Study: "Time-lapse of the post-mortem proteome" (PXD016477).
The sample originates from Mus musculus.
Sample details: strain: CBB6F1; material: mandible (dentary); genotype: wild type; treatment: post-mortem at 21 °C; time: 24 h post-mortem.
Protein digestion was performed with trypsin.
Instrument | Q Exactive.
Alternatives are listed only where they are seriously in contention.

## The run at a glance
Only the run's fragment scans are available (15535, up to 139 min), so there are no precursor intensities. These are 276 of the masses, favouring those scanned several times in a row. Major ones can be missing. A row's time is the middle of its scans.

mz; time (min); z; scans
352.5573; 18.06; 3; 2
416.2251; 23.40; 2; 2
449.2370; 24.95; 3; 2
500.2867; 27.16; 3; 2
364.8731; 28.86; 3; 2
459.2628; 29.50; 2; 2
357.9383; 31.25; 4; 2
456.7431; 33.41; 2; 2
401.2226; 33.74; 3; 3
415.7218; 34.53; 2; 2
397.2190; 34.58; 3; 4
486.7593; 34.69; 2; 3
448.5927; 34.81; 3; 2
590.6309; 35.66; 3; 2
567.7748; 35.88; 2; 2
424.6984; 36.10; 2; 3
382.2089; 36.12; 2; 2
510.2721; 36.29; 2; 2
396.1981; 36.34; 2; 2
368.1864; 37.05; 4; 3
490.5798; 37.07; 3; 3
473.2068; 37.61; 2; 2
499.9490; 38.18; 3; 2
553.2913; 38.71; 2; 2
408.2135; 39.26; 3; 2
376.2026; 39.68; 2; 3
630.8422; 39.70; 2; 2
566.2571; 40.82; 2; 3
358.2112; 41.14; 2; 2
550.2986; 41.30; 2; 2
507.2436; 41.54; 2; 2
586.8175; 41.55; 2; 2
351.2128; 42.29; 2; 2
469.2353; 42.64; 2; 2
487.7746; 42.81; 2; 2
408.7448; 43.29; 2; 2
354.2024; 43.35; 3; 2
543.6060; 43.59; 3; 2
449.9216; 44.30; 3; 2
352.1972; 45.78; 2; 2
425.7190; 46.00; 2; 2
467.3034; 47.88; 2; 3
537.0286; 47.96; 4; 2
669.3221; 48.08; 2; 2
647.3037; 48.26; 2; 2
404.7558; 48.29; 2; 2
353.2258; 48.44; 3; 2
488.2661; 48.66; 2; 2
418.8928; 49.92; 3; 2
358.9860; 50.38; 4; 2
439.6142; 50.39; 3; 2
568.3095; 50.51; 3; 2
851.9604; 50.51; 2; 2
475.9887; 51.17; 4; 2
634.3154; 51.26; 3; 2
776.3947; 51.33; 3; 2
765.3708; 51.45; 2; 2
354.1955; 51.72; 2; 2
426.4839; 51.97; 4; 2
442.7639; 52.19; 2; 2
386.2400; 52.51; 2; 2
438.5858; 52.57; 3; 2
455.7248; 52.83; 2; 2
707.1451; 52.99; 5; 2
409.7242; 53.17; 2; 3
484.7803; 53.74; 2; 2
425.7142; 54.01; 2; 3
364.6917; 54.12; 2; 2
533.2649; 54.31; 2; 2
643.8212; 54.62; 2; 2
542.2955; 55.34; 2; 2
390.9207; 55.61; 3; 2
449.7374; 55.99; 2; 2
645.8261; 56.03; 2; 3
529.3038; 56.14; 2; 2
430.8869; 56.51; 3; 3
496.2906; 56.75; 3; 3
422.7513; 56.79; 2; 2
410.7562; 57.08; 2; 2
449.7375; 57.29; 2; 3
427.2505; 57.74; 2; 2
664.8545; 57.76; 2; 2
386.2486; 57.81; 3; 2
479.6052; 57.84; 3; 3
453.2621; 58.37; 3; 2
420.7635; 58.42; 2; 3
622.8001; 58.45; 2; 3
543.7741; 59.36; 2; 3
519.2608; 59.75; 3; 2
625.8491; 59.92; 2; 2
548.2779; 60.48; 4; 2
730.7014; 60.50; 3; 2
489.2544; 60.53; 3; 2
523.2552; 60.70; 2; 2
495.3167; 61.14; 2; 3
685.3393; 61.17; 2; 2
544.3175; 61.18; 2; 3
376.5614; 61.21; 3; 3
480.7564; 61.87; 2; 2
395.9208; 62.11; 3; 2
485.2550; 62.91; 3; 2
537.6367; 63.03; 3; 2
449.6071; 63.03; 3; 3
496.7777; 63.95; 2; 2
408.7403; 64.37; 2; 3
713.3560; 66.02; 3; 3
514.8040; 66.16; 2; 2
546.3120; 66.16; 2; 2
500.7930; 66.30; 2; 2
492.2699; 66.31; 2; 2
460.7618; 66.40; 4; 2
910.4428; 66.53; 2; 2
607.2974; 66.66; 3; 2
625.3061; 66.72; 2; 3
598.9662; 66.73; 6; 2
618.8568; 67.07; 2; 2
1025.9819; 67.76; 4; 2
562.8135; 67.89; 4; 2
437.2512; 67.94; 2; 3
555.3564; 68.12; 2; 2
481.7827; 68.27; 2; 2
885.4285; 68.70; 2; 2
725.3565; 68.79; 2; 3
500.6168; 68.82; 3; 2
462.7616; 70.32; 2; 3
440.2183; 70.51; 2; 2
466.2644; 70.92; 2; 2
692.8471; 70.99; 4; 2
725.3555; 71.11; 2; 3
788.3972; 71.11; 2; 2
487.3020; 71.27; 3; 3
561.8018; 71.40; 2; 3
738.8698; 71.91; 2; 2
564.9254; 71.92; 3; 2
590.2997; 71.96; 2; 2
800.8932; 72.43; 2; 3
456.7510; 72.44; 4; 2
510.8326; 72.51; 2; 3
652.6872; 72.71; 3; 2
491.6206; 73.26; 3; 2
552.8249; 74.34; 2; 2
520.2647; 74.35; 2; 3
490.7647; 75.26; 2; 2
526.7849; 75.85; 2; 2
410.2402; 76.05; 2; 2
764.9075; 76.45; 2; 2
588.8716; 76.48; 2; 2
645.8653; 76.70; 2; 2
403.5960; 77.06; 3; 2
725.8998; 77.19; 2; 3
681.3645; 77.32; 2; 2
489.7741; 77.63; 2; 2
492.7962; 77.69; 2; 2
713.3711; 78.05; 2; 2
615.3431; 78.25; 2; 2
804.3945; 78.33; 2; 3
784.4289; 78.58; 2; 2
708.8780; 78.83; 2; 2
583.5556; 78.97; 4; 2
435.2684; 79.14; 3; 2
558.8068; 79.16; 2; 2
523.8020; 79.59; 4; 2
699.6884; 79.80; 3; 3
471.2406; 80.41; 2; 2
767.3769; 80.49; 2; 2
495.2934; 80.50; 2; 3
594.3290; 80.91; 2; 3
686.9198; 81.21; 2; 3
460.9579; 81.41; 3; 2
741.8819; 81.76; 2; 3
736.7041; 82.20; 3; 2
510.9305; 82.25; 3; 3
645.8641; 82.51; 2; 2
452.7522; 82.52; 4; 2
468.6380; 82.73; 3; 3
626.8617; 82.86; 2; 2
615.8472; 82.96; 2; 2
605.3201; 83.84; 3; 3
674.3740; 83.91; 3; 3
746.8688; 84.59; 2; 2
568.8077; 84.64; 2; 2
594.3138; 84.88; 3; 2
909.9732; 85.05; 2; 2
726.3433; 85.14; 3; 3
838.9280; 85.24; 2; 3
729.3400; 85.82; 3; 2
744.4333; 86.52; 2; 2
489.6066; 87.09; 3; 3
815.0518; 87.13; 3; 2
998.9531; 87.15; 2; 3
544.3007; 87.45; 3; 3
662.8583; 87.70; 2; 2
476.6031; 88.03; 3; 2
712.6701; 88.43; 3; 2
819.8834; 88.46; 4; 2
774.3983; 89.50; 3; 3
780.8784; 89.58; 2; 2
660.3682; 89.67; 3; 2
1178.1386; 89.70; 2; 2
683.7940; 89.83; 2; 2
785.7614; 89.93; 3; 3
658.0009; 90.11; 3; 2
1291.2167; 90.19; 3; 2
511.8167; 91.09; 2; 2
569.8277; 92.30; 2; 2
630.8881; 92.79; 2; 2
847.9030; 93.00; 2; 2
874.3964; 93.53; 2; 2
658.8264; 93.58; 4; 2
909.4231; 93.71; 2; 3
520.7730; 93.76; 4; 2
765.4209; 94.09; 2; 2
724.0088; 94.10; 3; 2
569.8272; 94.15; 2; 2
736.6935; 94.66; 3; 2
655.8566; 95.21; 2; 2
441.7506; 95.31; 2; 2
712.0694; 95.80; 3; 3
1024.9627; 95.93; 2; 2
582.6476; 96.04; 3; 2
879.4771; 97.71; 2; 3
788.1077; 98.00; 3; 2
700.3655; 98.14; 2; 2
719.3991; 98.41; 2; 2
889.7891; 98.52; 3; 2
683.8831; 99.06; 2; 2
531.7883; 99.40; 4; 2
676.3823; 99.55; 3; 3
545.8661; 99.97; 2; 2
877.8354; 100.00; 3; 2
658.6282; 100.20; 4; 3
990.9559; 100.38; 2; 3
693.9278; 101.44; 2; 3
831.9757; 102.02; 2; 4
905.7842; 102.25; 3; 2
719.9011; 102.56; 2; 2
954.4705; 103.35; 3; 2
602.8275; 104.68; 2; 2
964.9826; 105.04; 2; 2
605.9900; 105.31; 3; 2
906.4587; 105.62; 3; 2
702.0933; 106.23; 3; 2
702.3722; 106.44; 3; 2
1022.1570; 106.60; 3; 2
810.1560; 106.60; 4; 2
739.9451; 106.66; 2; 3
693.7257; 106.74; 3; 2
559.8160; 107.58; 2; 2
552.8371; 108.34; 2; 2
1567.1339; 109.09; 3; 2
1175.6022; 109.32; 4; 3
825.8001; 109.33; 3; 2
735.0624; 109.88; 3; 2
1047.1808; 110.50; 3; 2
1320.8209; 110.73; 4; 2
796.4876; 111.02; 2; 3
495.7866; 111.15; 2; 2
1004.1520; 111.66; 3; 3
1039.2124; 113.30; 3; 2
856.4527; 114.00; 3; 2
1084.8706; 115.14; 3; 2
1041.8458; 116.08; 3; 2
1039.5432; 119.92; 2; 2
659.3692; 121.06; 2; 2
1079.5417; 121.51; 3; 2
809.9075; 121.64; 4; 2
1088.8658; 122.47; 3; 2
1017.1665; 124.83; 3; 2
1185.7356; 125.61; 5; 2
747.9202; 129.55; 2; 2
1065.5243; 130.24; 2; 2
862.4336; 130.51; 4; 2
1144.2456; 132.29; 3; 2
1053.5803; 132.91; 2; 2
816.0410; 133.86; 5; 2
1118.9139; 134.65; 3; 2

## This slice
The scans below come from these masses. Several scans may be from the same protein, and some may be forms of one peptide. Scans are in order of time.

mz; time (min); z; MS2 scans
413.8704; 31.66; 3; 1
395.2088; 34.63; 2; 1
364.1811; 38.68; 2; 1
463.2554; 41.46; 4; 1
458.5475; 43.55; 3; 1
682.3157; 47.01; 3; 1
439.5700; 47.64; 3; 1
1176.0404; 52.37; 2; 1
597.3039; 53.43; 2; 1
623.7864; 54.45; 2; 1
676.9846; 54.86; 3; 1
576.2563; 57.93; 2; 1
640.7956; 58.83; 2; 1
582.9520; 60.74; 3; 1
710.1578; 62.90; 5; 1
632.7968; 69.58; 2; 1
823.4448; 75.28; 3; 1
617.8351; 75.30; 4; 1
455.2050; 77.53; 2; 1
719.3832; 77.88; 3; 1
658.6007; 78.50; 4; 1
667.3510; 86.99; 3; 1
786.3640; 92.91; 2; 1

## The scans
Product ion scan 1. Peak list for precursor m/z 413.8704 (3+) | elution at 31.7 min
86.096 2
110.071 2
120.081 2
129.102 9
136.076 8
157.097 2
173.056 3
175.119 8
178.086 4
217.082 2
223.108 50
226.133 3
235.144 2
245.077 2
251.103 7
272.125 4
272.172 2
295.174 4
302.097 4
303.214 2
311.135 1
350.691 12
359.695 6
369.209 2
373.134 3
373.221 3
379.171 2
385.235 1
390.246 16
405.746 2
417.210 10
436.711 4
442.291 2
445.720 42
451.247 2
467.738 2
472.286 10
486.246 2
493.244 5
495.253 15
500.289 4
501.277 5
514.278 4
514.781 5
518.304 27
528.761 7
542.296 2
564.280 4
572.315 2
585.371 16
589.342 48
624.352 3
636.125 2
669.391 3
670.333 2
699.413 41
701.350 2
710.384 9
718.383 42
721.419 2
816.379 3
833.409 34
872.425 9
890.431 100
Top candidate: SYVGDEAQSKR
Confidence: 99%
Annotation:
| m/z | ion |
|---|---|
| 175.119 | y1 |
| 303.214 | y2 |
| 390.246 | y3 |
| 518.304 | y4 |
| 589.342 | y5 |
| 295.174 | y5++ |
| 718.383 | y6 |
| 359.695 | y6++ |
| 833.409 | y7 |
| 417.210 | y7++ |
| 890.431 | y8 |
| 445.720 | y8++ |
| 495.253 | y9++ |
| 251.103 | b2 |
| 373.221 | y3-NH3 |
| 500.289 | y4-H2O |
| 501.277 | y4-NH3 |
| 572.315 | y5-NH3 |
| 350.691 | y6-H2O++ |
| 816.379 | y7-NH3 |
| 872.425 | y8-H2O |
| 436.711 | y8-H2O++ |
| 486.246 | y9-H2O++ |
| 223.108 | a2 |
| 129.102 | internal-VG-CO |
| 157.097 | internal-VG |
| 173.056 | internal-GD |
| 217.082 | internal-DE-CO |
| 245.077 | internal-DE |
| 272.125 | internal-VGD |
| 302.097 | internal-GDE |
| 373.134 | internal-GDEA |
| 136.076 | Imm-Y |

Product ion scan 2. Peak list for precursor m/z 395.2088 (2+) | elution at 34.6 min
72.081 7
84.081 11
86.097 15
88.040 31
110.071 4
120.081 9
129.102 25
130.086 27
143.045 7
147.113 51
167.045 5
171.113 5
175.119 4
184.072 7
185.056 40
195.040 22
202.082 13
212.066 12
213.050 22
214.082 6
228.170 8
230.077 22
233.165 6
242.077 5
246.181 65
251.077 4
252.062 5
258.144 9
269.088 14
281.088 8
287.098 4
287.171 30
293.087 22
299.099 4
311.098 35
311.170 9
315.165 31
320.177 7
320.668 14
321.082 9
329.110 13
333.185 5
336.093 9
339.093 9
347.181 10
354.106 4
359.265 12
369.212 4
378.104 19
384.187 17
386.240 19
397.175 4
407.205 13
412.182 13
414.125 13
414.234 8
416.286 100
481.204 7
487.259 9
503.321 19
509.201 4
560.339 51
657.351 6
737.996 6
Top candidate: DNGSGLVK
Confidence: 99%
Annotation:
| m/z | ion |
|---|---|
| 147.113 | y1 |
| 246.181 | y2 |
| 359.265 | y3 |
| 416.286 | y4 |
| 503.321 | y5 |
| 560.339 | y6 |
| 230.077 | b2 |
| 287.098 | b3 |
| 129.102 | y1-H2O |
| 130.086 | y1-NH3 |
| 228.170 | y2-H2O |
| 657.351 | y7-NH3 |
| 212.066 | b2-H2O |
| 213.050 | b2-NH3 |
| 269.088 | b3-H2O |
| 414.125 | b5-NH3 |
| 88.040 | a1 |
| 202.082 | a2 |
| 171.113 | internal-GL |
| 258.144 | internal-SGL |
| 315.165 | internal-GSGL |
| 72.081 | Imm-V |
| 84.081 | Imm-K-NH3 |
| 86.097 | Imm-L/I |

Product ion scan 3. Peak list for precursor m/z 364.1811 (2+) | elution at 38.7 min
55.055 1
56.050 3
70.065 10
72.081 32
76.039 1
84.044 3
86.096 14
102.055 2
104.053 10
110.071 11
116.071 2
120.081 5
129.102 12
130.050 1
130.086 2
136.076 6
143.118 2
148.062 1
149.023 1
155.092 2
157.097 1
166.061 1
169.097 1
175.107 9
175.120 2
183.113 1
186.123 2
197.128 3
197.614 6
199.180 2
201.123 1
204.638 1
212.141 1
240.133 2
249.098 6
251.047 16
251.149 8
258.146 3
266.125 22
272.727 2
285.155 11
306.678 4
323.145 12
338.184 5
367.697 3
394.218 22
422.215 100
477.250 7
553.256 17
Top candidate: HQGVMVG
Confidence: 95%
Annotation:
| m/z | ion |
|---|---|
| 76.039 | y1 |
| 175.107 | y2 |
| 266.125 | b2 |
| 323.145 | b3 |
| 422.215 | b4 |
| 553.256 | b5 |
| 157.097 | y2-H2O |
| 249.098 | b2-NH3 |
| 394.218 | a4 |
| 285.155 | internal-QGV |
| 72.081 | Imm-V |
| 84.044 | Imm-Q-NH3 |
| 104.053 | Imm-M |
| 110.071 | Imm-H |

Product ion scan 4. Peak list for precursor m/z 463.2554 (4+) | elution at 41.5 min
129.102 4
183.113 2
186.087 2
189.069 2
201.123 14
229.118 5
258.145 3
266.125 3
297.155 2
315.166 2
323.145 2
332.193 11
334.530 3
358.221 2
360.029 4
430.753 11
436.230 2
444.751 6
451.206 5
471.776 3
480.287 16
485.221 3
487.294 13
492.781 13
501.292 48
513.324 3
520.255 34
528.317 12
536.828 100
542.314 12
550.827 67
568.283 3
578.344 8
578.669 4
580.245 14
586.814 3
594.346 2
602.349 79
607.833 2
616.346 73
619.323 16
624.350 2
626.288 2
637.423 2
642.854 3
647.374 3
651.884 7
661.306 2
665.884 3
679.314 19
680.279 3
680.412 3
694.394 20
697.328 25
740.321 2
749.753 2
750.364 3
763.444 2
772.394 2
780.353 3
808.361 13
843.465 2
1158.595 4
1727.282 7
Top candidate: IVGRPRHQGVMVGMGQK
Confidence: 90%
Annotation:
| m/z | ion |
|---|---|
| 332.193 | y3 |
| 520.255 | y5 |
| 619.323 | y6 |
| 750.364 | y7 |
| 501.292 | b9++ |
| 334.530 | b9+++ |
| 550.827 | b10++ |
| 616.346 | b11++ |
| 665.884 | b12++ |
| 694.394 | b13++ |
| 129.102 | y1-H2O |
| 258.145 | y2-NH3 |
| 315.166 | y3-NH3 |
| 492.781 | b9-NH3++ |
| 542.314 | b10-NH3++ |
| 607.833 | b11-NH3++ |
| 186.087 | internal-QG |
| 189.069 | internal-GM |
| 266.125 | internal-HQ |
| 323.145 | internal-HQG |

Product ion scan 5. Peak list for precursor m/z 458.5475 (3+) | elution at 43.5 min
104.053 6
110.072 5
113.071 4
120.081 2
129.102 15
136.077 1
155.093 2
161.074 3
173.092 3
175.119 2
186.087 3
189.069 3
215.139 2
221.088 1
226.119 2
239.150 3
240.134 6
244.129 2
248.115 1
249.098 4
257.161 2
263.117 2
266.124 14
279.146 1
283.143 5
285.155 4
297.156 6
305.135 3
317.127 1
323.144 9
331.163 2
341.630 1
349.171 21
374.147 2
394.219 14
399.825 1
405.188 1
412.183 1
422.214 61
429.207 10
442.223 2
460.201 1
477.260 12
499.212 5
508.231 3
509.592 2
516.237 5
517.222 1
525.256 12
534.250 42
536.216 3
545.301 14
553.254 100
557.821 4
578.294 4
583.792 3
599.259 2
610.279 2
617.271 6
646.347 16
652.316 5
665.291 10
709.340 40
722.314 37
Against scan 3, the neutral mass is about 646.27 Da heavier. Shared peaks include scan 3's b2, b3, b4 and b5. Shifted by that mass: that scan's y1 to 722.314 (y7 here).
Top candidate: HQGVMVGMGQKDS
Confidence: 99%
Annotation:
| m/z | ion |
|---|---|
| 349.171 | y3 |
| 534.250 | y5 |
| 665.291 | y6 |
| 722.314 | y7 |
| 266.124 | b2 |
| 323.144 | b3 |
| 422.214 | b4 |
| 553.254 | b5 |
| 652.316 | b6 |
| 709.340 | b7 |
| 331.163 | y3-H2O |
| 460.201 | y4-NH3 |
| 516.237 | y5-H2O |
| 517.222 | y5-NH3 |
| 610.279 | y12-NH3++ |
| 248.115 | b2-H2O |
| 249.098 | b2-NH3 |
| 305.135 | b3-H2O |
| 405.188 | b4-NH3 |
| 412.183 | b8-NH3++ |
| 394.219 | a4 |
| 525.256 | a5 |
| 161.074 | internal-GM-CO |
| 186.087 | internal-QG |
| 189.069 | internal-GM |
| 244.129 | internal-KD |
| 257.161 | internal-QK |
| 285.155 | internal-QGV |
| 317.127 | internal-MGQ |
| 374.147 | internal-GMGQ |
| 429.207 | internal-GQKD |
| 104.053 | Imm-M |
| 110.072 | Imm-H |

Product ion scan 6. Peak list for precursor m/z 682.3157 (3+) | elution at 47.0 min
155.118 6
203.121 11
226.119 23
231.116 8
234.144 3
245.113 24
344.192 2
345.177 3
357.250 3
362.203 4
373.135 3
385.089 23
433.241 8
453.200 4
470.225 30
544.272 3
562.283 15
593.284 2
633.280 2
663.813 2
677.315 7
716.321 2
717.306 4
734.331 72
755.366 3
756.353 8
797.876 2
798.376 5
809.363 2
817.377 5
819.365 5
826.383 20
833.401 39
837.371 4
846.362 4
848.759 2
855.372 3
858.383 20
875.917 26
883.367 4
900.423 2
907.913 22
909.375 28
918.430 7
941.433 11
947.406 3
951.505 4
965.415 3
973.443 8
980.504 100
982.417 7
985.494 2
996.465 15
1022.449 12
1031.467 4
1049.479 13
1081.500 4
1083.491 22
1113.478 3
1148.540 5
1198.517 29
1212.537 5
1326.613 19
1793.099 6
Top candidate: VMVGM[+15.9949]GQKDSYVGDEAQSK
Confidence: 99%
Annotation:
| m/z | ion |
|---|---|
| 234.144 | y2 |
| 362.203 | y3 |
| 433.241 | y4 |
| 562.283 | y5 |
| 677.315 | y6 |
| 734.331 | y7 |
| 833.401 | y8 |
| 996.465 | y9 |
| 1083.491 | y10 |
| 1198.517 | y11 |
| 1326.613 | y12 |
| 663.813 | y12++ |
| 756.353 | y14++ |
| 858.383 | y16++ |
| 907.913 | y17++ |
| 973.443 | y18++ |
| 231.116 | b2 |
| 1049.479 | b10 |
| 1212.537 | b11 |
| 344.192 | y3-H2O |
| 345.177 | y3-NH3 |
| 544.272 | y5-H2O |
| 716.321 | y7-H2O |
| 717.306 | y7-NH3 |
| 826.383 | y16-CH4SO++ |
| 875.917 | y17-CH4SO++ |
| 941.433 | y18-CH4SO++ |
| 1031.467 | b10-H2O |
| 1148.540 | b11-CH4SO |
| 203.121 | a2 |
| 373.135 | internal-GDEA |

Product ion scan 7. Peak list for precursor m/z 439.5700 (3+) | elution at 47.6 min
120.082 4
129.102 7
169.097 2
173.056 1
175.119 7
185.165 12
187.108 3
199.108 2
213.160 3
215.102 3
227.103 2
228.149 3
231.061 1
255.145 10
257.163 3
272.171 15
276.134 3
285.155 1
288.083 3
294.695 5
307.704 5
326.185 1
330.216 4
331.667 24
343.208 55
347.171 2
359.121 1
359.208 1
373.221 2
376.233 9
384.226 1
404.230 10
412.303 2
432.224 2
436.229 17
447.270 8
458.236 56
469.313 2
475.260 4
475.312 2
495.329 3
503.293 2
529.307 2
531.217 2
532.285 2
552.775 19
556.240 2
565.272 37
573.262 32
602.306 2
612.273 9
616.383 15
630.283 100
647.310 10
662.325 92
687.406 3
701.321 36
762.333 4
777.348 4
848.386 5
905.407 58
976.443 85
Top candidate: LVKAGFAGDDAPR
Confidence: 99%
Annotation:
| m/z | ion |
|---|---|
| 175.119 | y1 |
| 272.171 | y2 |
| 343.208 | y3 |
| 458.236 | y4 |
| 573.262 | y5 |
| 630.283 | y6 |
| 701.321 | y7 |
| 848.386 | y8 |
| 905.407 | y9 |
| 976.443 | y10 |
| 552.775 | y11++ |
| 602.306 | y12++ |
| 213.160 | b2 |
| 469.313 | b5 |
| 616.383 | b6 |
| 255.145 | y2-NH3 |
| 326.185 | y3-NH3 |
| 556.240 | y5-NH3 |
| 612.273 | y6-H2O |
| 185.165 | a2 |
| 169.097 | internal-AP |
| 173.056 | internal-GD |
| 231.061 | internal-DD |
| 276.134 | internal-AGF |
| 288.083 | internal-GDD |
| 347.171 | internal-AGFA |
| 359.121 | internal-AGDD |
| 404.230 | internal-KAGF |
| 120.082 | Imm-F |

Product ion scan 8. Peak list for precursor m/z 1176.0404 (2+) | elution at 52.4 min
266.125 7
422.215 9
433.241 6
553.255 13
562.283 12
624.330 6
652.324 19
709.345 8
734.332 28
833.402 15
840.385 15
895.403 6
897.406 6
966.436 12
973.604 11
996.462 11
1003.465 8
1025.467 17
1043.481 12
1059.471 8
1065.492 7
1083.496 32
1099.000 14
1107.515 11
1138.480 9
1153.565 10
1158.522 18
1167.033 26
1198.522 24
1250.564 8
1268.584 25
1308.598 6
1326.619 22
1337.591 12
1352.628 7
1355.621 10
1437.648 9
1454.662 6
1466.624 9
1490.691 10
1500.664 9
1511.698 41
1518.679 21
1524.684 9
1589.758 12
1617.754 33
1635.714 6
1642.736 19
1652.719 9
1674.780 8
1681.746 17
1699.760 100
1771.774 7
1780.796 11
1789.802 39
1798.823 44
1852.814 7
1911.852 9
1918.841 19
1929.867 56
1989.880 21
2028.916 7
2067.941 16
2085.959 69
Relative to scan 5, the neutral mass is about 977.45 Da heavier. Recurring here: that scan's b2, b4, b5, b6 and b7. Moved by the same mass: that scan's y3 to 1326.619 (y12 here), y5 to 1511.698 (y14 here), y6 to 1642.736 (y15 here), y7 to 1699.760 (y16 here).
Top candidate: HQGVMVGMGQKDSYVGDEAQSK
Confidence: 99%
Annotation:
| m/z | ion |
|---|---|
| 433.241 | y4 |
| 562.283 | y5 |
| 734.332 | y7 |
| 833.402 | y8 |
| 996.462 | y9 |
| 1083.496 | y10 |
| 1198.522 | y11 |
| 1326.619 | y12 |
| 1511.698 | y14 |
| 1642.736 | y15 |
| 1699.760 | y16 |
| 1798.823 | y17 |
| 1929.867 | y18 |
| 2085.959 | y20 |
| 1043.481 | y20++ |
| 1107.515 | y21++ |
| 266.125 | b2 |
| 422.215 | b4 |
| 553.255 | b5 |
| 652.324 | b6 |
| 709.345 | b7 |
| 840.385 | b8 |
| 897.406 | b9 |
| 1025.467 | b10 |
| 1153.565 | b11 |
| 1268.584 | b12 |
| 1355.621 | b13 |
| 1518.679 | b14 |
| 1617.754 | b15 |
| 1674.780 | b16 |
| 1789.802 | b17 |
| 895.403 | b17++ |
| 1918.841 | b18 |
| 1989.880 | b19 |
| 1059.471 | b20++ |
| 1065.492 | y10-H2O |
| 1308.598 | y12-H2O |
| 1437.648 | y13-NH3 |
| 1681.746 | y16-H2O |
| 1911.852 | y18-H2O |
| 2067.941 | y20-H2O |
| 1099.000 | y21-NH3++ |
| 1500.664 | b14-H2O |
| 1771.774 | b17-H2O |
| 624.330 | a6 |
| 1490.691 | a14 |
| 1589.758 | a15 |
| 1167.033 | prec-H2O++ |

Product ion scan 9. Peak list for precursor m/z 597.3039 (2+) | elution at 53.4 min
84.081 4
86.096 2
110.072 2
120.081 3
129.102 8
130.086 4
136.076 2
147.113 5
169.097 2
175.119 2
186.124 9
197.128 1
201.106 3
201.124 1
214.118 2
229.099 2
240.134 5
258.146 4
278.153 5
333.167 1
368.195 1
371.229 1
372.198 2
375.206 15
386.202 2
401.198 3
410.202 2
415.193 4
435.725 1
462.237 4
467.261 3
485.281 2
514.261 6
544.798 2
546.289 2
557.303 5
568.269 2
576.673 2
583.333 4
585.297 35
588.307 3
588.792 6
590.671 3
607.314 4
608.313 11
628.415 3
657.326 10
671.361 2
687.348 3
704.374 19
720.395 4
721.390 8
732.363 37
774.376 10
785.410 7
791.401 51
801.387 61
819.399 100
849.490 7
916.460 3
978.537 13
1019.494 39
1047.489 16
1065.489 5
Top candidate: REEVAFSPMK
Confidence: 99%
Annotation:
| m/z | ion |
|---|---|
| 147.113 | y1 |
| 278.153 | y2 |
| 375.206 | y3 |
| 462.237 | y4 |
| 415.193 | b3 |
| 514.261 | b4 |
| 585.297 | b5 |
| 732.363 | b6 |
| 819.399 | b7 |
| 410.202 | b7++ |
| 916.460 | b8 |
| 1047.489 | b9 |
| 129.102 | y1-H2O |
| 130.086 | y1-NH3 |
| 1019.494 | y9-H2O |
| 568.269 | b5-NH3 |
| 801.387 | b7-H2O |
| 401.198 | b7-H2O++ |
| 557.303 | a5 |
| 704.374 | a6 |
| 791.401 | a7 |
| 588.792 | prec-NH3++ |
| 201.106 | internal-PM-CO |
| 229.099 | internal-PM |
| 84.081 | Imm-K-NH3 |
| 120.081 | Imm-F |

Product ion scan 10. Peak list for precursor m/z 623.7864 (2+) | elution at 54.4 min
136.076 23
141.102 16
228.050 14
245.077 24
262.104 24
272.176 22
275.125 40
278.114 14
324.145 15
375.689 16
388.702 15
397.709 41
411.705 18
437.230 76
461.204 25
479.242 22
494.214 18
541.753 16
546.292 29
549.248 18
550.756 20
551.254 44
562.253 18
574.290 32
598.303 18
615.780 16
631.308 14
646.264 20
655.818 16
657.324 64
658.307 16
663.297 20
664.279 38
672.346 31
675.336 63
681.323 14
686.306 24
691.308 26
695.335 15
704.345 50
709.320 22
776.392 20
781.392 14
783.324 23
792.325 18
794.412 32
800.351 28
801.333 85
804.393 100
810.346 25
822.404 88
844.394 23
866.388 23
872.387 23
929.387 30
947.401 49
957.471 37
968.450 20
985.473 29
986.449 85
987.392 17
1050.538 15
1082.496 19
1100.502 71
Top candidate: IWHHTFYNE
Confidence: 99%
Annotation:
| m/z | ion |
|---|---|
| 262.104 | y2 |
| 810.346 | y6 |
| 947.401 | y7 |
| 437.230 | b3 |
| 574.290 | b4 |
| 675.336 | b5 |
| 822.404 | b6 |
| 411.705 | b6++ |
| 985.473 | b7 |
| 245.077 | y2-NH3 |
| 792.325 | y6-H2O |
| 929.387 | y7-H2O |
| 657.324 | b5-H2O |
| 804.393 | b6-H2O |
| 1082.496 | b8-NH3 |
| 272.176 | a2 |
| 546.292 | a4 |
| 794.412 | a6 |
| 957.471 | a7 |
| 461.204 | internal-WHH |
| 549.248 | internal-HTFY |
| 562.253 | internal-WHHT |
| 136.076 | Imm-Y |

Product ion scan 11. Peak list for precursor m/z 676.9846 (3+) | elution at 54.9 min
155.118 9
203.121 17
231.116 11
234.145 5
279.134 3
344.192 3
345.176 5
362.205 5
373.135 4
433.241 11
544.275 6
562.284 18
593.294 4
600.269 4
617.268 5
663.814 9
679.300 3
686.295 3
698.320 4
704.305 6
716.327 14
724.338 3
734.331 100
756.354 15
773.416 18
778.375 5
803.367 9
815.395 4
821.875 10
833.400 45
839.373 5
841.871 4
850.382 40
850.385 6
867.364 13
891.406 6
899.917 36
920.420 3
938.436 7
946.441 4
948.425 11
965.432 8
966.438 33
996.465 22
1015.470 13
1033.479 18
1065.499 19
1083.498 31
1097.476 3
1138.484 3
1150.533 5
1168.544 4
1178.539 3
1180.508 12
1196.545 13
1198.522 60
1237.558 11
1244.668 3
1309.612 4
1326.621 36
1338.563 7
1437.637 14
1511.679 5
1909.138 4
Compared with scan 6, this peptide measures about 15.99 Da lighter. Recurring here: that scan's y7, y8, y9, y10, y11, y12, y12++ and y14++. Shifted by that mass, divided by the ion's charge: scan 6's b10 to 1033.479, b11 to 1196.545, y16++ to 850.385, y17++ to 899.917, y18++ to 965.432.
Top candidate: VMVGMGQKDSYVGDEAQSK
Confidence: 99%
Annotation:
| m/z | ion |
|---|---|
| 234.145 | y2 |
| 362.205 | y3 |
| 433.241 | y4 |
| 562.284 | y5 |
| 734.331 | y7 |
| 833.400 | y8 |
| 996.465 | y9 |
| 1083.498 | y10 |
| 1198.522 | y11 |
| 1326.621 | y12 |
| 663.814 | y12++ |
| 756.354 | y14++ |
| 821.875 | y15++ |
| 850.385 | y16++ |
| 899.917 | y17++ |
| 965.432 | y18++ |
| 231.116 | b2 |
| 946.441 | b9 |
| 1033.479 | b10 |
| 1196.545 | b11 |
| 344.192 | y3-H2O |
| 345.176 | y3-NH3 |
| 544.275 | y5-H2O |
| 716.327 | y7-H2O |
| 815.395 | y8-H2O |
| 1180.508 | y11-H2O |
| 841.871 | y16-NH3++ |
| 891.406 | y17-NH3++ |
| 686.295 | b7-NH3 |
| 1015.470 | b10-H2O |
| 1178.539 | b11-H2O |
| 203.121 | a2 |
| 1168.544 | a11 |
| 373.135 | internal-GDEA |

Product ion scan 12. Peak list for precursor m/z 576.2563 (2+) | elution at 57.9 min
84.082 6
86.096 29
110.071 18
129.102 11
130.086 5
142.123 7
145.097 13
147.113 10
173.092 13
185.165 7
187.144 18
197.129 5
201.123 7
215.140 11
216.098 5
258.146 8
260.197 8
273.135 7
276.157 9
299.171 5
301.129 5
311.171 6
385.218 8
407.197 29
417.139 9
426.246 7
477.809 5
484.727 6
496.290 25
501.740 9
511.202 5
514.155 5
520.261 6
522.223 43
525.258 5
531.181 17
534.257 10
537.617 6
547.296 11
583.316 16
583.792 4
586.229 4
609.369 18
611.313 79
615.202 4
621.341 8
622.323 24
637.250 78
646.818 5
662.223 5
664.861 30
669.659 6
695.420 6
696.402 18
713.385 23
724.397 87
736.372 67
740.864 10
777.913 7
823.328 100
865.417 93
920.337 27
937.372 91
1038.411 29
Top candidate: ITNWDDMEK
Confidence: 99%
Annotation:
| m/z | ion |
|---|---|
| 147.113 | y1 |
| 276.157 | y2 |
| 407.197 | y3 |
| 522.223 | y4 |
| 637.250 | y5 |
| 823.328 | y6 |
| 937.372 | y7 |
| 1038.411 | y8 |
| 215.140 | b2 |
| 129.102 | y1-H2O |
| 130.086 | y1-NH3 |
| 258.146 | y2-H2O |
| 920.337 | y7-NH3 |
| 511.202 | y8-NH3++ |
| 197.129 | b2-H2O |
| 311.171 | b3-H2O |
| 187.144 | a2 |
| 216.098 | internal-TN |
| 273.135 | internal-NW-CO |
| 301.129 | internal-NW |
| 417.139 | internal-WDD |
| 531.181 | internal-NWDD |
| 84.082 | Imm-K-NH3 |
| 86.096 | Imm-L/I |

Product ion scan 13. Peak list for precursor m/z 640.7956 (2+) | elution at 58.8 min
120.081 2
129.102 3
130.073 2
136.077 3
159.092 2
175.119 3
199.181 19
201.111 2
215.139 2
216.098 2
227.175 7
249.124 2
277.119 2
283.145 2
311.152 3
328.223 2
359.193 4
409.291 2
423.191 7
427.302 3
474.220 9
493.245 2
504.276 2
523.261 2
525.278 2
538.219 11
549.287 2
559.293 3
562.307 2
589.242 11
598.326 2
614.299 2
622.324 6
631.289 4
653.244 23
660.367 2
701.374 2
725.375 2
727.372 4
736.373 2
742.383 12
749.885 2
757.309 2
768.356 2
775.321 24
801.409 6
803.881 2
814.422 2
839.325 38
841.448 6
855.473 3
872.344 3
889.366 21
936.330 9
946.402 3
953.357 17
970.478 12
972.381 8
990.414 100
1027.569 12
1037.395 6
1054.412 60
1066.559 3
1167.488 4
Top candidate: IITNWDDM[+15.9949]EK
Confidence: 99%
Annotation:
| m/z | ion |
|---|---|
| 423.191 | y3 |
| 538.219 | y4 |
| 653.244 | y5 |
| 839.325 | y6 |
| 953.357 | y7 |
| 1054.412 | y8 |
| 1167.488 | y9 |
| 227.175 | b2 |
| 328.223 | b3 |
| 129.102 | y1-H2O |
| 359.193 | y3-CH4SO |
| 474.220 | y4-CH4SO |
| 589.242 | y5-CH4SO |
| 775.321 | y6-CH4SO |
| 889.366 | y7-CH4SO |
| 990.414 | y8-CH4SO |
| 1037.395 | y8-NH3 |
| 199.181 | a2 |
| 159.092 | Imm-W |

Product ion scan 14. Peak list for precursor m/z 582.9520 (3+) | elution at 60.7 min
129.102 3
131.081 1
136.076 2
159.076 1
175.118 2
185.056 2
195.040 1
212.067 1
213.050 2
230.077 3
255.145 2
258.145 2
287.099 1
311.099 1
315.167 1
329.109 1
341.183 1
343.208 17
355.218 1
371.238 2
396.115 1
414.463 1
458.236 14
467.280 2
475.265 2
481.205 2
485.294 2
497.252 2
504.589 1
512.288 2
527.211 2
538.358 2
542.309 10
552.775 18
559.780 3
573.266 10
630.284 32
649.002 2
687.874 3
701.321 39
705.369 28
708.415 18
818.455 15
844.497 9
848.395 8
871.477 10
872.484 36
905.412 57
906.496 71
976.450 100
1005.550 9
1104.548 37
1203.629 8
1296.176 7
Against scan 7, this peptide measures about 430.15 Da heavier. Recurring here: scan 7's y4, y5, y6, y7, y8, y9, y10 and y11++.
Top candidate: DNGSGLVKAGFAGDDAPR
Confidence: 99%
Annotation:
| m/z | ion |
|---|---|
| 175.118 | y1 |
| 343.208 | y3 |
| 458.236 | y4 |
| 573.266 | y5 |
| 630.284 | y6 |
| 701.321 | y7 |
| 848.395 | y8 |
| 905.412 | y9 |
| 976.450 | y10 |
| 1104.548 | y11 |
| 552.775 | y11++ |
| 230.077 | b2 |
| 287.099 | b3 |
| 255.145 | y2-NH3 |
| 212.067 | b2-H2O |
| 213.050 | b2-NH3 |
| 527.211 | b6-NH3 |
| 258.145 | internal-SGL |
| 315.167 | internal-GSGL |

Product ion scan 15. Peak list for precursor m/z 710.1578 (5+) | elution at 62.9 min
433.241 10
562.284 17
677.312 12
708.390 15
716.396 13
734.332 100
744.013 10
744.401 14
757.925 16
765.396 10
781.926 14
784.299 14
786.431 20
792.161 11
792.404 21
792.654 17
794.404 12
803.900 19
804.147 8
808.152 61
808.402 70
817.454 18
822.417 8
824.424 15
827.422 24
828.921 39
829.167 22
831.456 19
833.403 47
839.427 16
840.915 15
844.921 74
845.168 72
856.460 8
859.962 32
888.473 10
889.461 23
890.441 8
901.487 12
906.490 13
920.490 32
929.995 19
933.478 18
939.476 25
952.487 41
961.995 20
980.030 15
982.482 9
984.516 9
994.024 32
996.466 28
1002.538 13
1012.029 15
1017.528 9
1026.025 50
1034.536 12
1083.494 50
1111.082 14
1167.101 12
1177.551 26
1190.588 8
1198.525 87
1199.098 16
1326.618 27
Compared with scan 6, this peptide measures about 1501.83 Da heavier. The peaks in common include that scan's y5, y6, y7, y8, y9, y10, y11 and y12.
Top candidate: AVFPSIVGRPRHQGVM[+15.9949]VGMGQKDSYVGDEAQSK
Confidence: 60%
Lower-ranked matches: AVFPSIVGRPRHQGVMVGM[+15.9949]GQKDSYVGDEAQSK (prob. 30%)
Annotation, taking the likeliest candidate:
| m/z | ion |
|---|---|
| 433.241 | y4 |
| 562.284 | y5 |
| 677.312 | y6 |
| 734.332 | y7 |
| 833.403 | y8 |
| 996.466 | y9 |
| 1083.494 | y10 |
| 1198.525 | y11 |
| 1326.618 | y12 |
| 744.013 | y21+++ |
| 1111.082 | b21++ |

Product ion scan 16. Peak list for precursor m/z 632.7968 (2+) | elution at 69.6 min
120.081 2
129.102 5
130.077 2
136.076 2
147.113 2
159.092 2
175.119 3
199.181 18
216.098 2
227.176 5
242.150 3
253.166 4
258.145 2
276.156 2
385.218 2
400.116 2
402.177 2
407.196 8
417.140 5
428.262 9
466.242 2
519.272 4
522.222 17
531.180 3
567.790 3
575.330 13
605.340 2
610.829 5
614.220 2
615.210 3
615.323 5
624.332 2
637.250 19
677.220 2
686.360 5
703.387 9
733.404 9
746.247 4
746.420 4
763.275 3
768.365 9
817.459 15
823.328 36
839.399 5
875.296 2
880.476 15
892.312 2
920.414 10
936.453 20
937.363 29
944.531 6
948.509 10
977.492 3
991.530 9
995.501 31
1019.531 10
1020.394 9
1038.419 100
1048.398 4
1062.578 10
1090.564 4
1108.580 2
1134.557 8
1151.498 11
Against scan 13, the neutral mass is about 16.00 Da lighter. The peaks in common include scan 13's b2. Moved by the same mass: scan 13's y3 to 407.196, y4 to 522.222, y5 to 637.250, y6 to 823.328, y7 to 937.363.
Top candidate: IITNWDDMEK
Confidence: 99%
Annotation:
| m/z | ion |
|---|---|
| 147.113 | y1 |
| 276.156 | y2 |
| 407.196 | y3 |
| 522.222 | y4 |
| 637.250 | y5 |
| 823.328 | y6 |
| 937.363 | y7 |
| 1038.419 | y8 |
| 1151.498 | y9 |
| 227.176 | b2 |
| 129.102 | y1-H2O |
| 258.145 | y2-H2O |
| 199.181 | a2 |
| 216.098 | internal-TN |
| 402.177 | internal-TNW |
| 417.140 | internal-WDD |
| 531.180 | internal-NWDD |
| 159.092 | Imm-W |

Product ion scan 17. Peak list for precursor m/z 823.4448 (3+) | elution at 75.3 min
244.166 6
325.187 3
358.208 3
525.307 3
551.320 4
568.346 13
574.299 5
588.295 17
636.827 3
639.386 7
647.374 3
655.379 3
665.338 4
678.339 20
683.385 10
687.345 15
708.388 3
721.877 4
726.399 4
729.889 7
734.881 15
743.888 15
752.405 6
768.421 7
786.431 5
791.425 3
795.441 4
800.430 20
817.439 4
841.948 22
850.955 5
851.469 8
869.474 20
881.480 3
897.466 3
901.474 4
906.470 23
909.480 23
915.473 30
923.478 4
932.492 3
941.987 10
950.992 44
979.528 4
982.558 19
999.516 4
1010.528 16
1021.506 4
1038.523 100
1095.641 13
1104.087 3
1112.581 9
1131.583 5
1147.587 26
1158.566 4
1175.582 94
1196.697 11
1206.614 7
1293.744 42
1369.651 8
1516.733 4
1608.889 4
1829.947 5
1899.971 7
Top candidate: NELRVAPEEHPTLLTEAPLNPK
Confidence: 99%
Annotation:
| m/z | ion |
|---|---|
| 244.166 | y2 |
| 358.208 | y3 |
| 568.346 | y5 |
| 639.386 | y6 |
| 768.421 | y7 |
| 869.474 | y8 |
| 982.558 | y9 |
| 1095.641 | y10 |
| 1196.697 | y11 |
| 1293.744 | y12 |
| 647.374 | y12++ |
| 683.385 | b6 |
| 909.480 | b8 |
| 1038.523 | b9 |
| 1175.582 | b10 |
| 588.295 | b10++ |
| 636.827 | b11++ |
| 687.345 | b12++ |
| 743.888 | b13++ |
| 800.430 | b14++ |
| 850.955 | b15++ |
| 1829.947 | b16 |
| 915.473 | b16++ |
| 950.992 | b17++ |
| 999.516 | b18++ |
| 551.320 | y5-NH3 |
| 851.469 | y8-H2O |
| 1021.506 | b9-NH3 |
| 1158.566 | b10-NH3 |
| 678.339 | b12-H2O++ |
| 734.881 | b13-H2O++ |
| 791.425 | b14-H2O++ |
| 841.948 | b15-H2O++ |
| 906.470 | b16-H2O++ |
| 941.987 | b17-H2O++ |
| 1104.087 | b20-H2O++ |
| 881.480 | a8 |
| 1010.528 | a9 |
| 1147.587 | a10 |
| 817.439 | prec-H2O+++ |
| 325.187 | internal-PLN |

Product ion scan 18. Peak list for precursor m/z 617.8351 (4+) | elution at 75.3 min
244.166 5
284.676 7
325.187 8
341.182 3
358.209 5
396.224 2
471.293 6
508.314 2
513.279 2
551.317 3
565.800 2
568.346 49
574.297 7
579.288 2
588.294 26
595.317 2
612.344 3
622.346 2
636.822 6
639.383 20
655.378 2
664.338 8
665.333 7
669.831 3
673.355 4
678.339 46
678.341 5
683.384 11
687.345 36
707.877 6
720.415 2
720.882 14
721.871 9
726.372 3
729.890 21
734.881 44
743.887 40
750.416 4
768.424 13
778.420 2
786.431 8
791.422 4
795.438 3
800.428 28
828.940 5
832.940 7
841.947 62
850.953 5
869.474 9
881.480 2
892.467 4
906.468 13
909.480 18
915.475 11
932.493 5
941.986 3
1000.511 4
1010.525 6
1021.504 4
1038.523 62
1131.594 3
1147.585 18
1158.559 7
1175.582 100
Same neutral mass as scan 17, at another charge and at about the same time. Shared peaks include that scan's b15++, b16++, y2, y3, y5, y6, y7 and y8.
Top candidate: NELRVAPEEHPTLLTEAPLNPK
Confidence: 99%
Annotation:
| m/z | ion |
|---|---|
| 244.166 | y2 |
| 358.209 | y3 |
| 471.293 | y4 |
| 568.346 | y5 |
| 284.676 | y5++ |
| 639.383 | y6 |
| 768.424 | y7 |
| 869.474 | y8 |
| 513.279 | b4 |
| 612.344 | b5 |
| 683.384 | b6 |
| 909.480 | b8 |
| 1038.523 | b9 |
| 1175.582 | b10 |
| 588.294 | b10++ |
| 636.822 | b11++ |
| 687.345 | b12++ |
| 743.887 | b13++ |
| 800.428 | b14++ |
| 850.953 | b15++ |
| 915.475 | b16++ |
| 341.182 | y3-NH3 |
| 551.317 | y5-NH3 |
| 750.416 | y7-H2O |
| 595.317 | b5-NH3 |
| 1021.504 | b9-NH3 |
| 1158.559 | b10-NH3 |
| 579.288 | b10-H2O++ |
| 678.339 | b12-H2O++ |
| 734.881 | b13-H2O++ |
| 791.422 | b14-H2O++ |
| 841.947 | b15-H2O++ |
| 906.468 | b16-H2O++ |
| 941.986 | b17-H2O++ |
| 881.480 | a8 |
| 1010.525 | a9 |
| 1147.585 | a10 |
| 325.187 | internal-PLN |
| 396.224 | internal-APLN |

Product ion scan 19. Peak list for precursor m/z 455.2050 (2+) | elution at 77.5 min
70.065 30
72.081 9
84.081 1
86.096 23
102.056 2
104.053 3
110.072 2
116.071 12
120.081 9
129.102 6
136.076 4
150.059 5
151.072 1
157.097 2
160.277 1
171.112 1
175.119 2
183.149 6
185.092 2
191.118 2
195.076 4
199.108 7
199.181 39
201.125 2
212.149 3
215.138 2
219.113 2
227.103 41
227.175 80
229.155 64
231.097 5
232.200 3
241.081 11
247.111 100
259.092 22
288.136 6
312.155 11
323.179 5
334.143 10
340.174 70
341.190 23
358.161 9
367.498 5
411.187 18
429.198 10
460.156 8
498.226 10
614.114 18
Top candidate: EEVAFSPM
Confidence: 99%
Annotation:
| m/z | ion |
|---|---|
| 150.059 | y1 |
| 247.111 | y2 |
| 334.143 | y3 |
| 259.092 | b2 |
| 358.161 | b3 |
| 429.198 | b4 |
| 241.081 | b2-H2O |
| 411.187 | b4-H2O |
| 102.056 | a1 |
| 231.097 | a2 |
| 70.065 | Imm-P |
| 72.081 | Imm-V |
| 104.053 | Imm-M |
| 120.081 | Imm-F |

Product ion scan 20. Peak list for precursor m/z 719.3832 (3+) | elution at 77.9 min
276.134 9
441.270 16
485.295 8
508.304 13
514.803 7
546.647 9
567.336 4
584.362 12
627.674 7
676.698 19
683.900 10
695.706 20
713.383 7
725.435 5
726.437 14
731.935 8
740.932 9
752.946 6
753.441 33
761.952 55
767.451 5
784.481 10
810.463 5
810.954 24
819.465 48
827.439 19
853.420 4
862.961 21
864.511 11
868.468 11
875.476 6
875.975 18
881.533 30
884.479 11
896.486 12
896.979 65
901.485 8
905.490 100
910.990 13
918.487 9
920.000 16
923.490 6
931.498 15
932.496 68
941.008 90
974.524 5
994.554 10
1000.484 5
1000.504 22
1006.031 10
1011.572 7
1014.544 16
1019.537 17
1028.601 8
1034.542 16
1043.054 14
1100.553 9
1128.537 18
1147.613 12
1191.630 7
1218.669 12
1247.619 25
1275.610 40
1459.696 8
Top candidate: AGFAGDDAPRAVFPSIVGRPR
Confidence: 99%
Annotation:
| m/z | ion |
|---|---|
| 485.295 | y4 |
| 584.362 | y5 |
| 784.481 | y7 |
| 881.533 | y8 |
| 441.270 | y8++ |
| 1028.601 | y9 |
| 514.803 | y9++ |
| 726.437 | y13++ |
| 761.952 | y14++ |
| 819.465 | y15++ |
| 905.490 | y17++ |
| 941.008 | y18++ |
| 627.674 | y18+++ |
| 1014.544 | y19++ |
| 676.698 | y19+++ |
| 1043.054 | y20++ |
| 695.706 | y20+++ |
| 276.134 | b3 |
| 1128.537 | b12 |
| 1275.610 | b13 |
| 1459.696 | b15 |
| 567.336 | y5-NH3 |
| 767.451 | y7-NH3 |
| 864.511 | y8-NH3 |
| 1011.572 | y9-NH3 |
| 752.946 | y14-H2O++ |
| 753.441 | y14-NH3++ |
| 810.463 | y15-H2O++ |
| 810.954 | y15-NH3++ |
| 868.468 | y16-NH3++ |
| 896.486 | y17-H2O++ |
| 896.979 | y17-NH3++ |
| 932.496 | y18-NH3++ |
| 1006.031 | y19-NH3++ |
| 1034.542 | y20-NH3++ |
| 1100.553 | a12 |
| 1247.619 | a13 |
| 713.383 | prec-H2O+++ |

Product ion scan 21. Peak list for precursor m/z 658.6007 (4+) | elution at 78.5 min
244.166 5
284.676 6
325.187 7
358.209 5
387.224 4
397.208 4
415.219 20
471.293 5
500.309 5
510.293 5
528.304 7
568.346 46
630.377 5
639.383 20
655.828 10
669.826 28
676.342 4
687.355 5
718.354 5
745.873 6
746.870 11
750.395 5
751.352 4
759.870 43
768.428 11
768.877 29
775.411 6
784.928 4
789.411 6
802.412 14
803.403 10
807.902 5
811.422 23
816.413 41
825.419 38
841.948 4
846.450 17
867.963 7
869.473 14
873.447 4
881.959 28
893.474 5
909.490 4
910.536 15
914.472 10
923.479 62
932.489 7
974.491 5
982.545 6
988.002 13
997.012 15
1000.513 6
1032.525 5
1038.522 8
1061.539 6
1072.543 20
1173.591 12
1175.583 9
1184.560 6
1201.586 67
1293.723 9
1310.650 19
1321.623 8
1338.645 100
Relative to scan 17, the neutral mass is about 163.06 Da heavier. The peaks in common include scan 17's y2, y3, y5, y6, y7 and y8. Moved by the same mass, divided by the ion's charge: that scan's b6 to 846.450 (b7 here), b8 to 1072.543 (b9 here), b9 to 1201.586 (b10 here), b10 to 1338.645 (b11 here), b10++ to 669.826 (b11++ here).
Top candidate: YNELRVAPEEHPTLLTEAPLNPK
Confidence: 99%
Annotation:
| m/z | ion |
|---|---|
| 244.166 | y2 |
| 358.209 | y3 |
| 471.293 | y4 |
| 568.346 | y5 |
| 284.676 | y5++ |
| 639.383 | y6 |
| 768.428 | y7 |
| 869.473 | y8 |
| 893.474 | y16++ |
| 676.342 | b5 |
| 775.411 | b6 |
| 846.450 | b7 |
| 1072.543 | b9 |
| 1201.586 | b10 |
| 1338.645 | b11 |
| 669.826 | b11++ |
| 718.354 | b12++ |
| 768.877 | b13++ |
| 825.419 | b14++ |
| 881.959 | b15++ |
| 932.489 | b16++ |
| 997.012 | b17++ |
| 1032.525 | b18++ |
| 1184.560 | b10-NH3 |
| 1321.623 | b11-NH3 |
| 759.870 | b13-H2O++ |
| 816.413 | b14-H2O++ |
| 873.447 | b15-NH3++ |
| 923.479 | b16-H2O++ |
| 988.002 | b17-H2O++ |
| 1173.591 | a10 |
| 1310.650 | a11 |
| 325.187 | internal-PLN |
| 397.208 | internal-VAPE |
| 415.219 | internal-LTEA |

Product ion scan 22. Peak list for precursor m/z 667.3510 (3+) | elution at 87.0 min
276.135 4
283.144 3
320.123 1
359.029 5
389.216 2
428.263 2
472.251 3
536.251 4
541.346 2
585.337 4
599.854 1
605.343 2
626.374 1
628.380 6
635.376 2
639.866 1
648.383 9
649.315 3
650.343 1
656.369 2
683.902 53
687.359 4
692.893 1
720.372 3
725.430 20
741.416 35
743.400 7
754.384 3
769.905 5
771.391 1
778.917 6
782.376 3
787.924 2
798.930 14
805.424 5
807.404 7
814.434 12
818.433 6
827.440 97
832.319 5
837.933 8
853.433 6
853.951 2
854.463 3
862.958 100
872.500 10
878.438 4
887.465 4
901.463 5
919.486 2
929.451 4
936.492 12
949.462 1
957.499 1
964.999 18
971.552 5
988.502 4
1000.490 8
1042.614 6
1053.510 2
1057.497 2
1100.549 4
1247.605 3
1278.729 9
Compared with scan 20, the neutral mass is about 156.10 Da lighter. The peaks in common include scan 20's b3. Moved by the same mass, divided by the ion's charge: that scan's y5 to 428.263 (y4 here), y7 to 628.380 (y6 here), y8 to 725.430 (y7 here), y9 to 872.500 (y8 here), y13++ to 648.383 (y12++ here).
Top candidate: AGFAGDDAPRAVFPSIVGRP
Confidence: 99%
Annotation:
| m/z | ion |
|---|---|
| 428.263 | y4 |
| 541.346 | y5 |
| 628.380 | y6 |
| 725.430 | y7 |
| 872.500 | y8 |
| 1042.614 | y10 |
| 599.854 | y11++ |
| 648.383 | y12++ |
| 683.902 | y13++ |
| 741.416 | y14++ |
| 798.930 | y15++ |
| 827.440 | y16++ |
| 862.958 | y17++ |
| 936.492 | y18++ |
| 964.999 | y19++ |
| 276.135 | b3 |
| 1278.729 | y12-NH3 |
| 639.866 | y12-NH3++ |
| 818.433 | y16-H2O++ |
| 853.951 | y17-H2O++ |

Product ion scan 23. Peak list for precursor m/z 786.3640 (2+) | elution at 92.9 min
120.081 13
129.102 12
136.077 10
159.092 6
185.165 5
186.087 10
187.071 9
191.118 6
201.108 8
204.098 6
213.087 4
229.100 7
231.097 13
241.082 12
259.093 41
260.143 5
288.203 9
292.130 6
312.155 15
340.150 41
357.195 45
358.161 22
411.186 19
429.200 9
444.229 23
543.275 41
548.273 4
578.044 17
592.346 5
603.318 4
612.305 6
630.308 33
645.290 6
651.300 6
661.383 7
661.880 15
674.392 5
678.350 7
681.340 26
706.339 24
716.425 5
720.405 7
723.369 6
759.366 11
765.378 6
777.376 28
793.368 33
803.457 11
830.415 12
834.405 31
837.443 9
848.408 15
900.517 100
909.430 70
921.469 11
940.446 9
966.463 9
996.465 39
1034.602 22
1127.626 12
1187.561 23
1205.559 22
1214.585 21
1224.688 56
Relative to scan 19, this peptide measures about 662.32 Da heavier. Shared peaks include scan 19's b2, b3 and b4. Moved by the same mass: scan 19's y2 to 909.430 (y7 here), y3 to 996.465 (y8 here).
Top candidate: EEVAFSPMKWYQG
Confidence: 99%
Annotation:
| m/z | ion |
|---|---|
| 204.098 | y2 |
| 681.340 | y5 |
| 909.430 | y7 |
| 996.465 | y8 |
| 1214.585 | y10 |
| 259.093 | b2 |
| 358.161 | b3 |
| 429.200 | b4 |
| 1205.559 | b10 |
| 186.087 | y2-H2O |
| 187.071 | y2-NH3 |
| 241.082 | b2-H2O |
| 340.150 | b3-H2O |
| 411.186 | b4-H2O |
| 645.290 | b6-H2O |
| 1187.561 | b10-H2O |
| 231.097 | a2 |
| 357.195 | internal-PMK |
| 444.229 | internal-SPMK |
| 543.275 | internal-PMKW |
| 706.339 | internal-PMKWY |
| 120.081 | Imm-F |
| 136.077 | Imm-Y |
| 159.092 | Imm-W |

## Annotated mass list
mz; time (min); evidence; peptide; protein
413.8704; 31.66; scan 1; SYVGDEAQSKR; Acta1 (or a close relative)
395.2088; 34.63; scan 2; DNGSGLVK; Acta1 (or a close relative)
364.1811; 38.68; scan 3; HQGVMVG; Acta1 (or a close relative)
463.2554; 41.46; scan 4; IVGRPRHQGVMVGMGQK; Acta1 (or a close relative)
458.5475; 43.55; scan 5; HQGVMVGMGQKDS; Acta1 (or a close relative)
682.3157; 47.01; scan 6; VMVGM[+15.9949]GQKDSYVGDEAQSK; Acta1 (or a close relative)
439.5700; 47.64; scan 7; LVKAGFAGDDAPR; Acta1 (or a close relative)
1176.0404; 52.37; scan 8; HQGVMVGMGQKDSYVGDEAQSK; Acta1 (or a close relative)
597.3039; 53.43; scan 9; REEVAFSPMK; Amelx
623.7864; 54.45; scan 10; IWHHTFYNE; Acta1 (or a close relative)
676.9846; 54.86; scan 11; VMVGMGQKDSYVGDEAQSK; Acta1 (or a close relative)
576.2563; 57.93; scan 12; ITNWDDMEK; Acta1 (or a close relative)
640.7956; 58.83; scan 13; IITNWDDM[+15.9949]EK; Acta1 (or a close relative)
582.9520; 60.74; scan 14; DNGSGLVKAGFAGDDAPR; Acta1 (or a close relative)
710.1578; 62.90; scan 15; AVFPSIVGRPRHQGVM[+15.9949]VGMGQKDSYVGDEAQSK (site uncertain); Acta1 (or a close relative)
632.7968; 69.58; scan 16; IITNWDDMEK; Acta1 (or a close relative)
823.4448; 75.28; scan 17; NELRVAPEEHPTLLTEAPLNPK; Acta1 (or a close relative)
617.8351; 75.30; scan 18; NELRVAPEEHPTLLTEAPLNPK; Acta1 (or a close relative)
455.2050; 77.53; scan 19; EEVAFSPM; Amelx
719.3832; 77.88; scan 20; AGFAGDDAPRAVFPSIVGRPR; Acta1 (or a close relative)
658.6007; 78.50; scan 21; YNELRVAPEEHPTLLTEAPLNPK; Acta1 (or a close relative)
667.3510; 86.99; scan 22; AGFAGDDAPRAVFPSIVGRP; Acta1 (or a close relative)
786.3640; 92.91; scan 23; EEVAFSPMKWYQG; Amelx

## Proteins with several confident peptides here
- Scans 1, 2, 3, 4, 5, 6, 7, 8, 10, 11, 12, 13, 14, 15, 16, 17, 18, 20, 21 and 22: 17 peptides of Actin, alpha skeletal muscle (Acta1, P68134). These scans cover residues 13-64 and 77-115 of its 377 residues. Each could also come from a close relative.
- Scans 9, 19 and 23: 3 peptides of Amelogenin, X-linked (Amelx, Q6PCW7). These scans cover residues 192-205 of its 219 residues.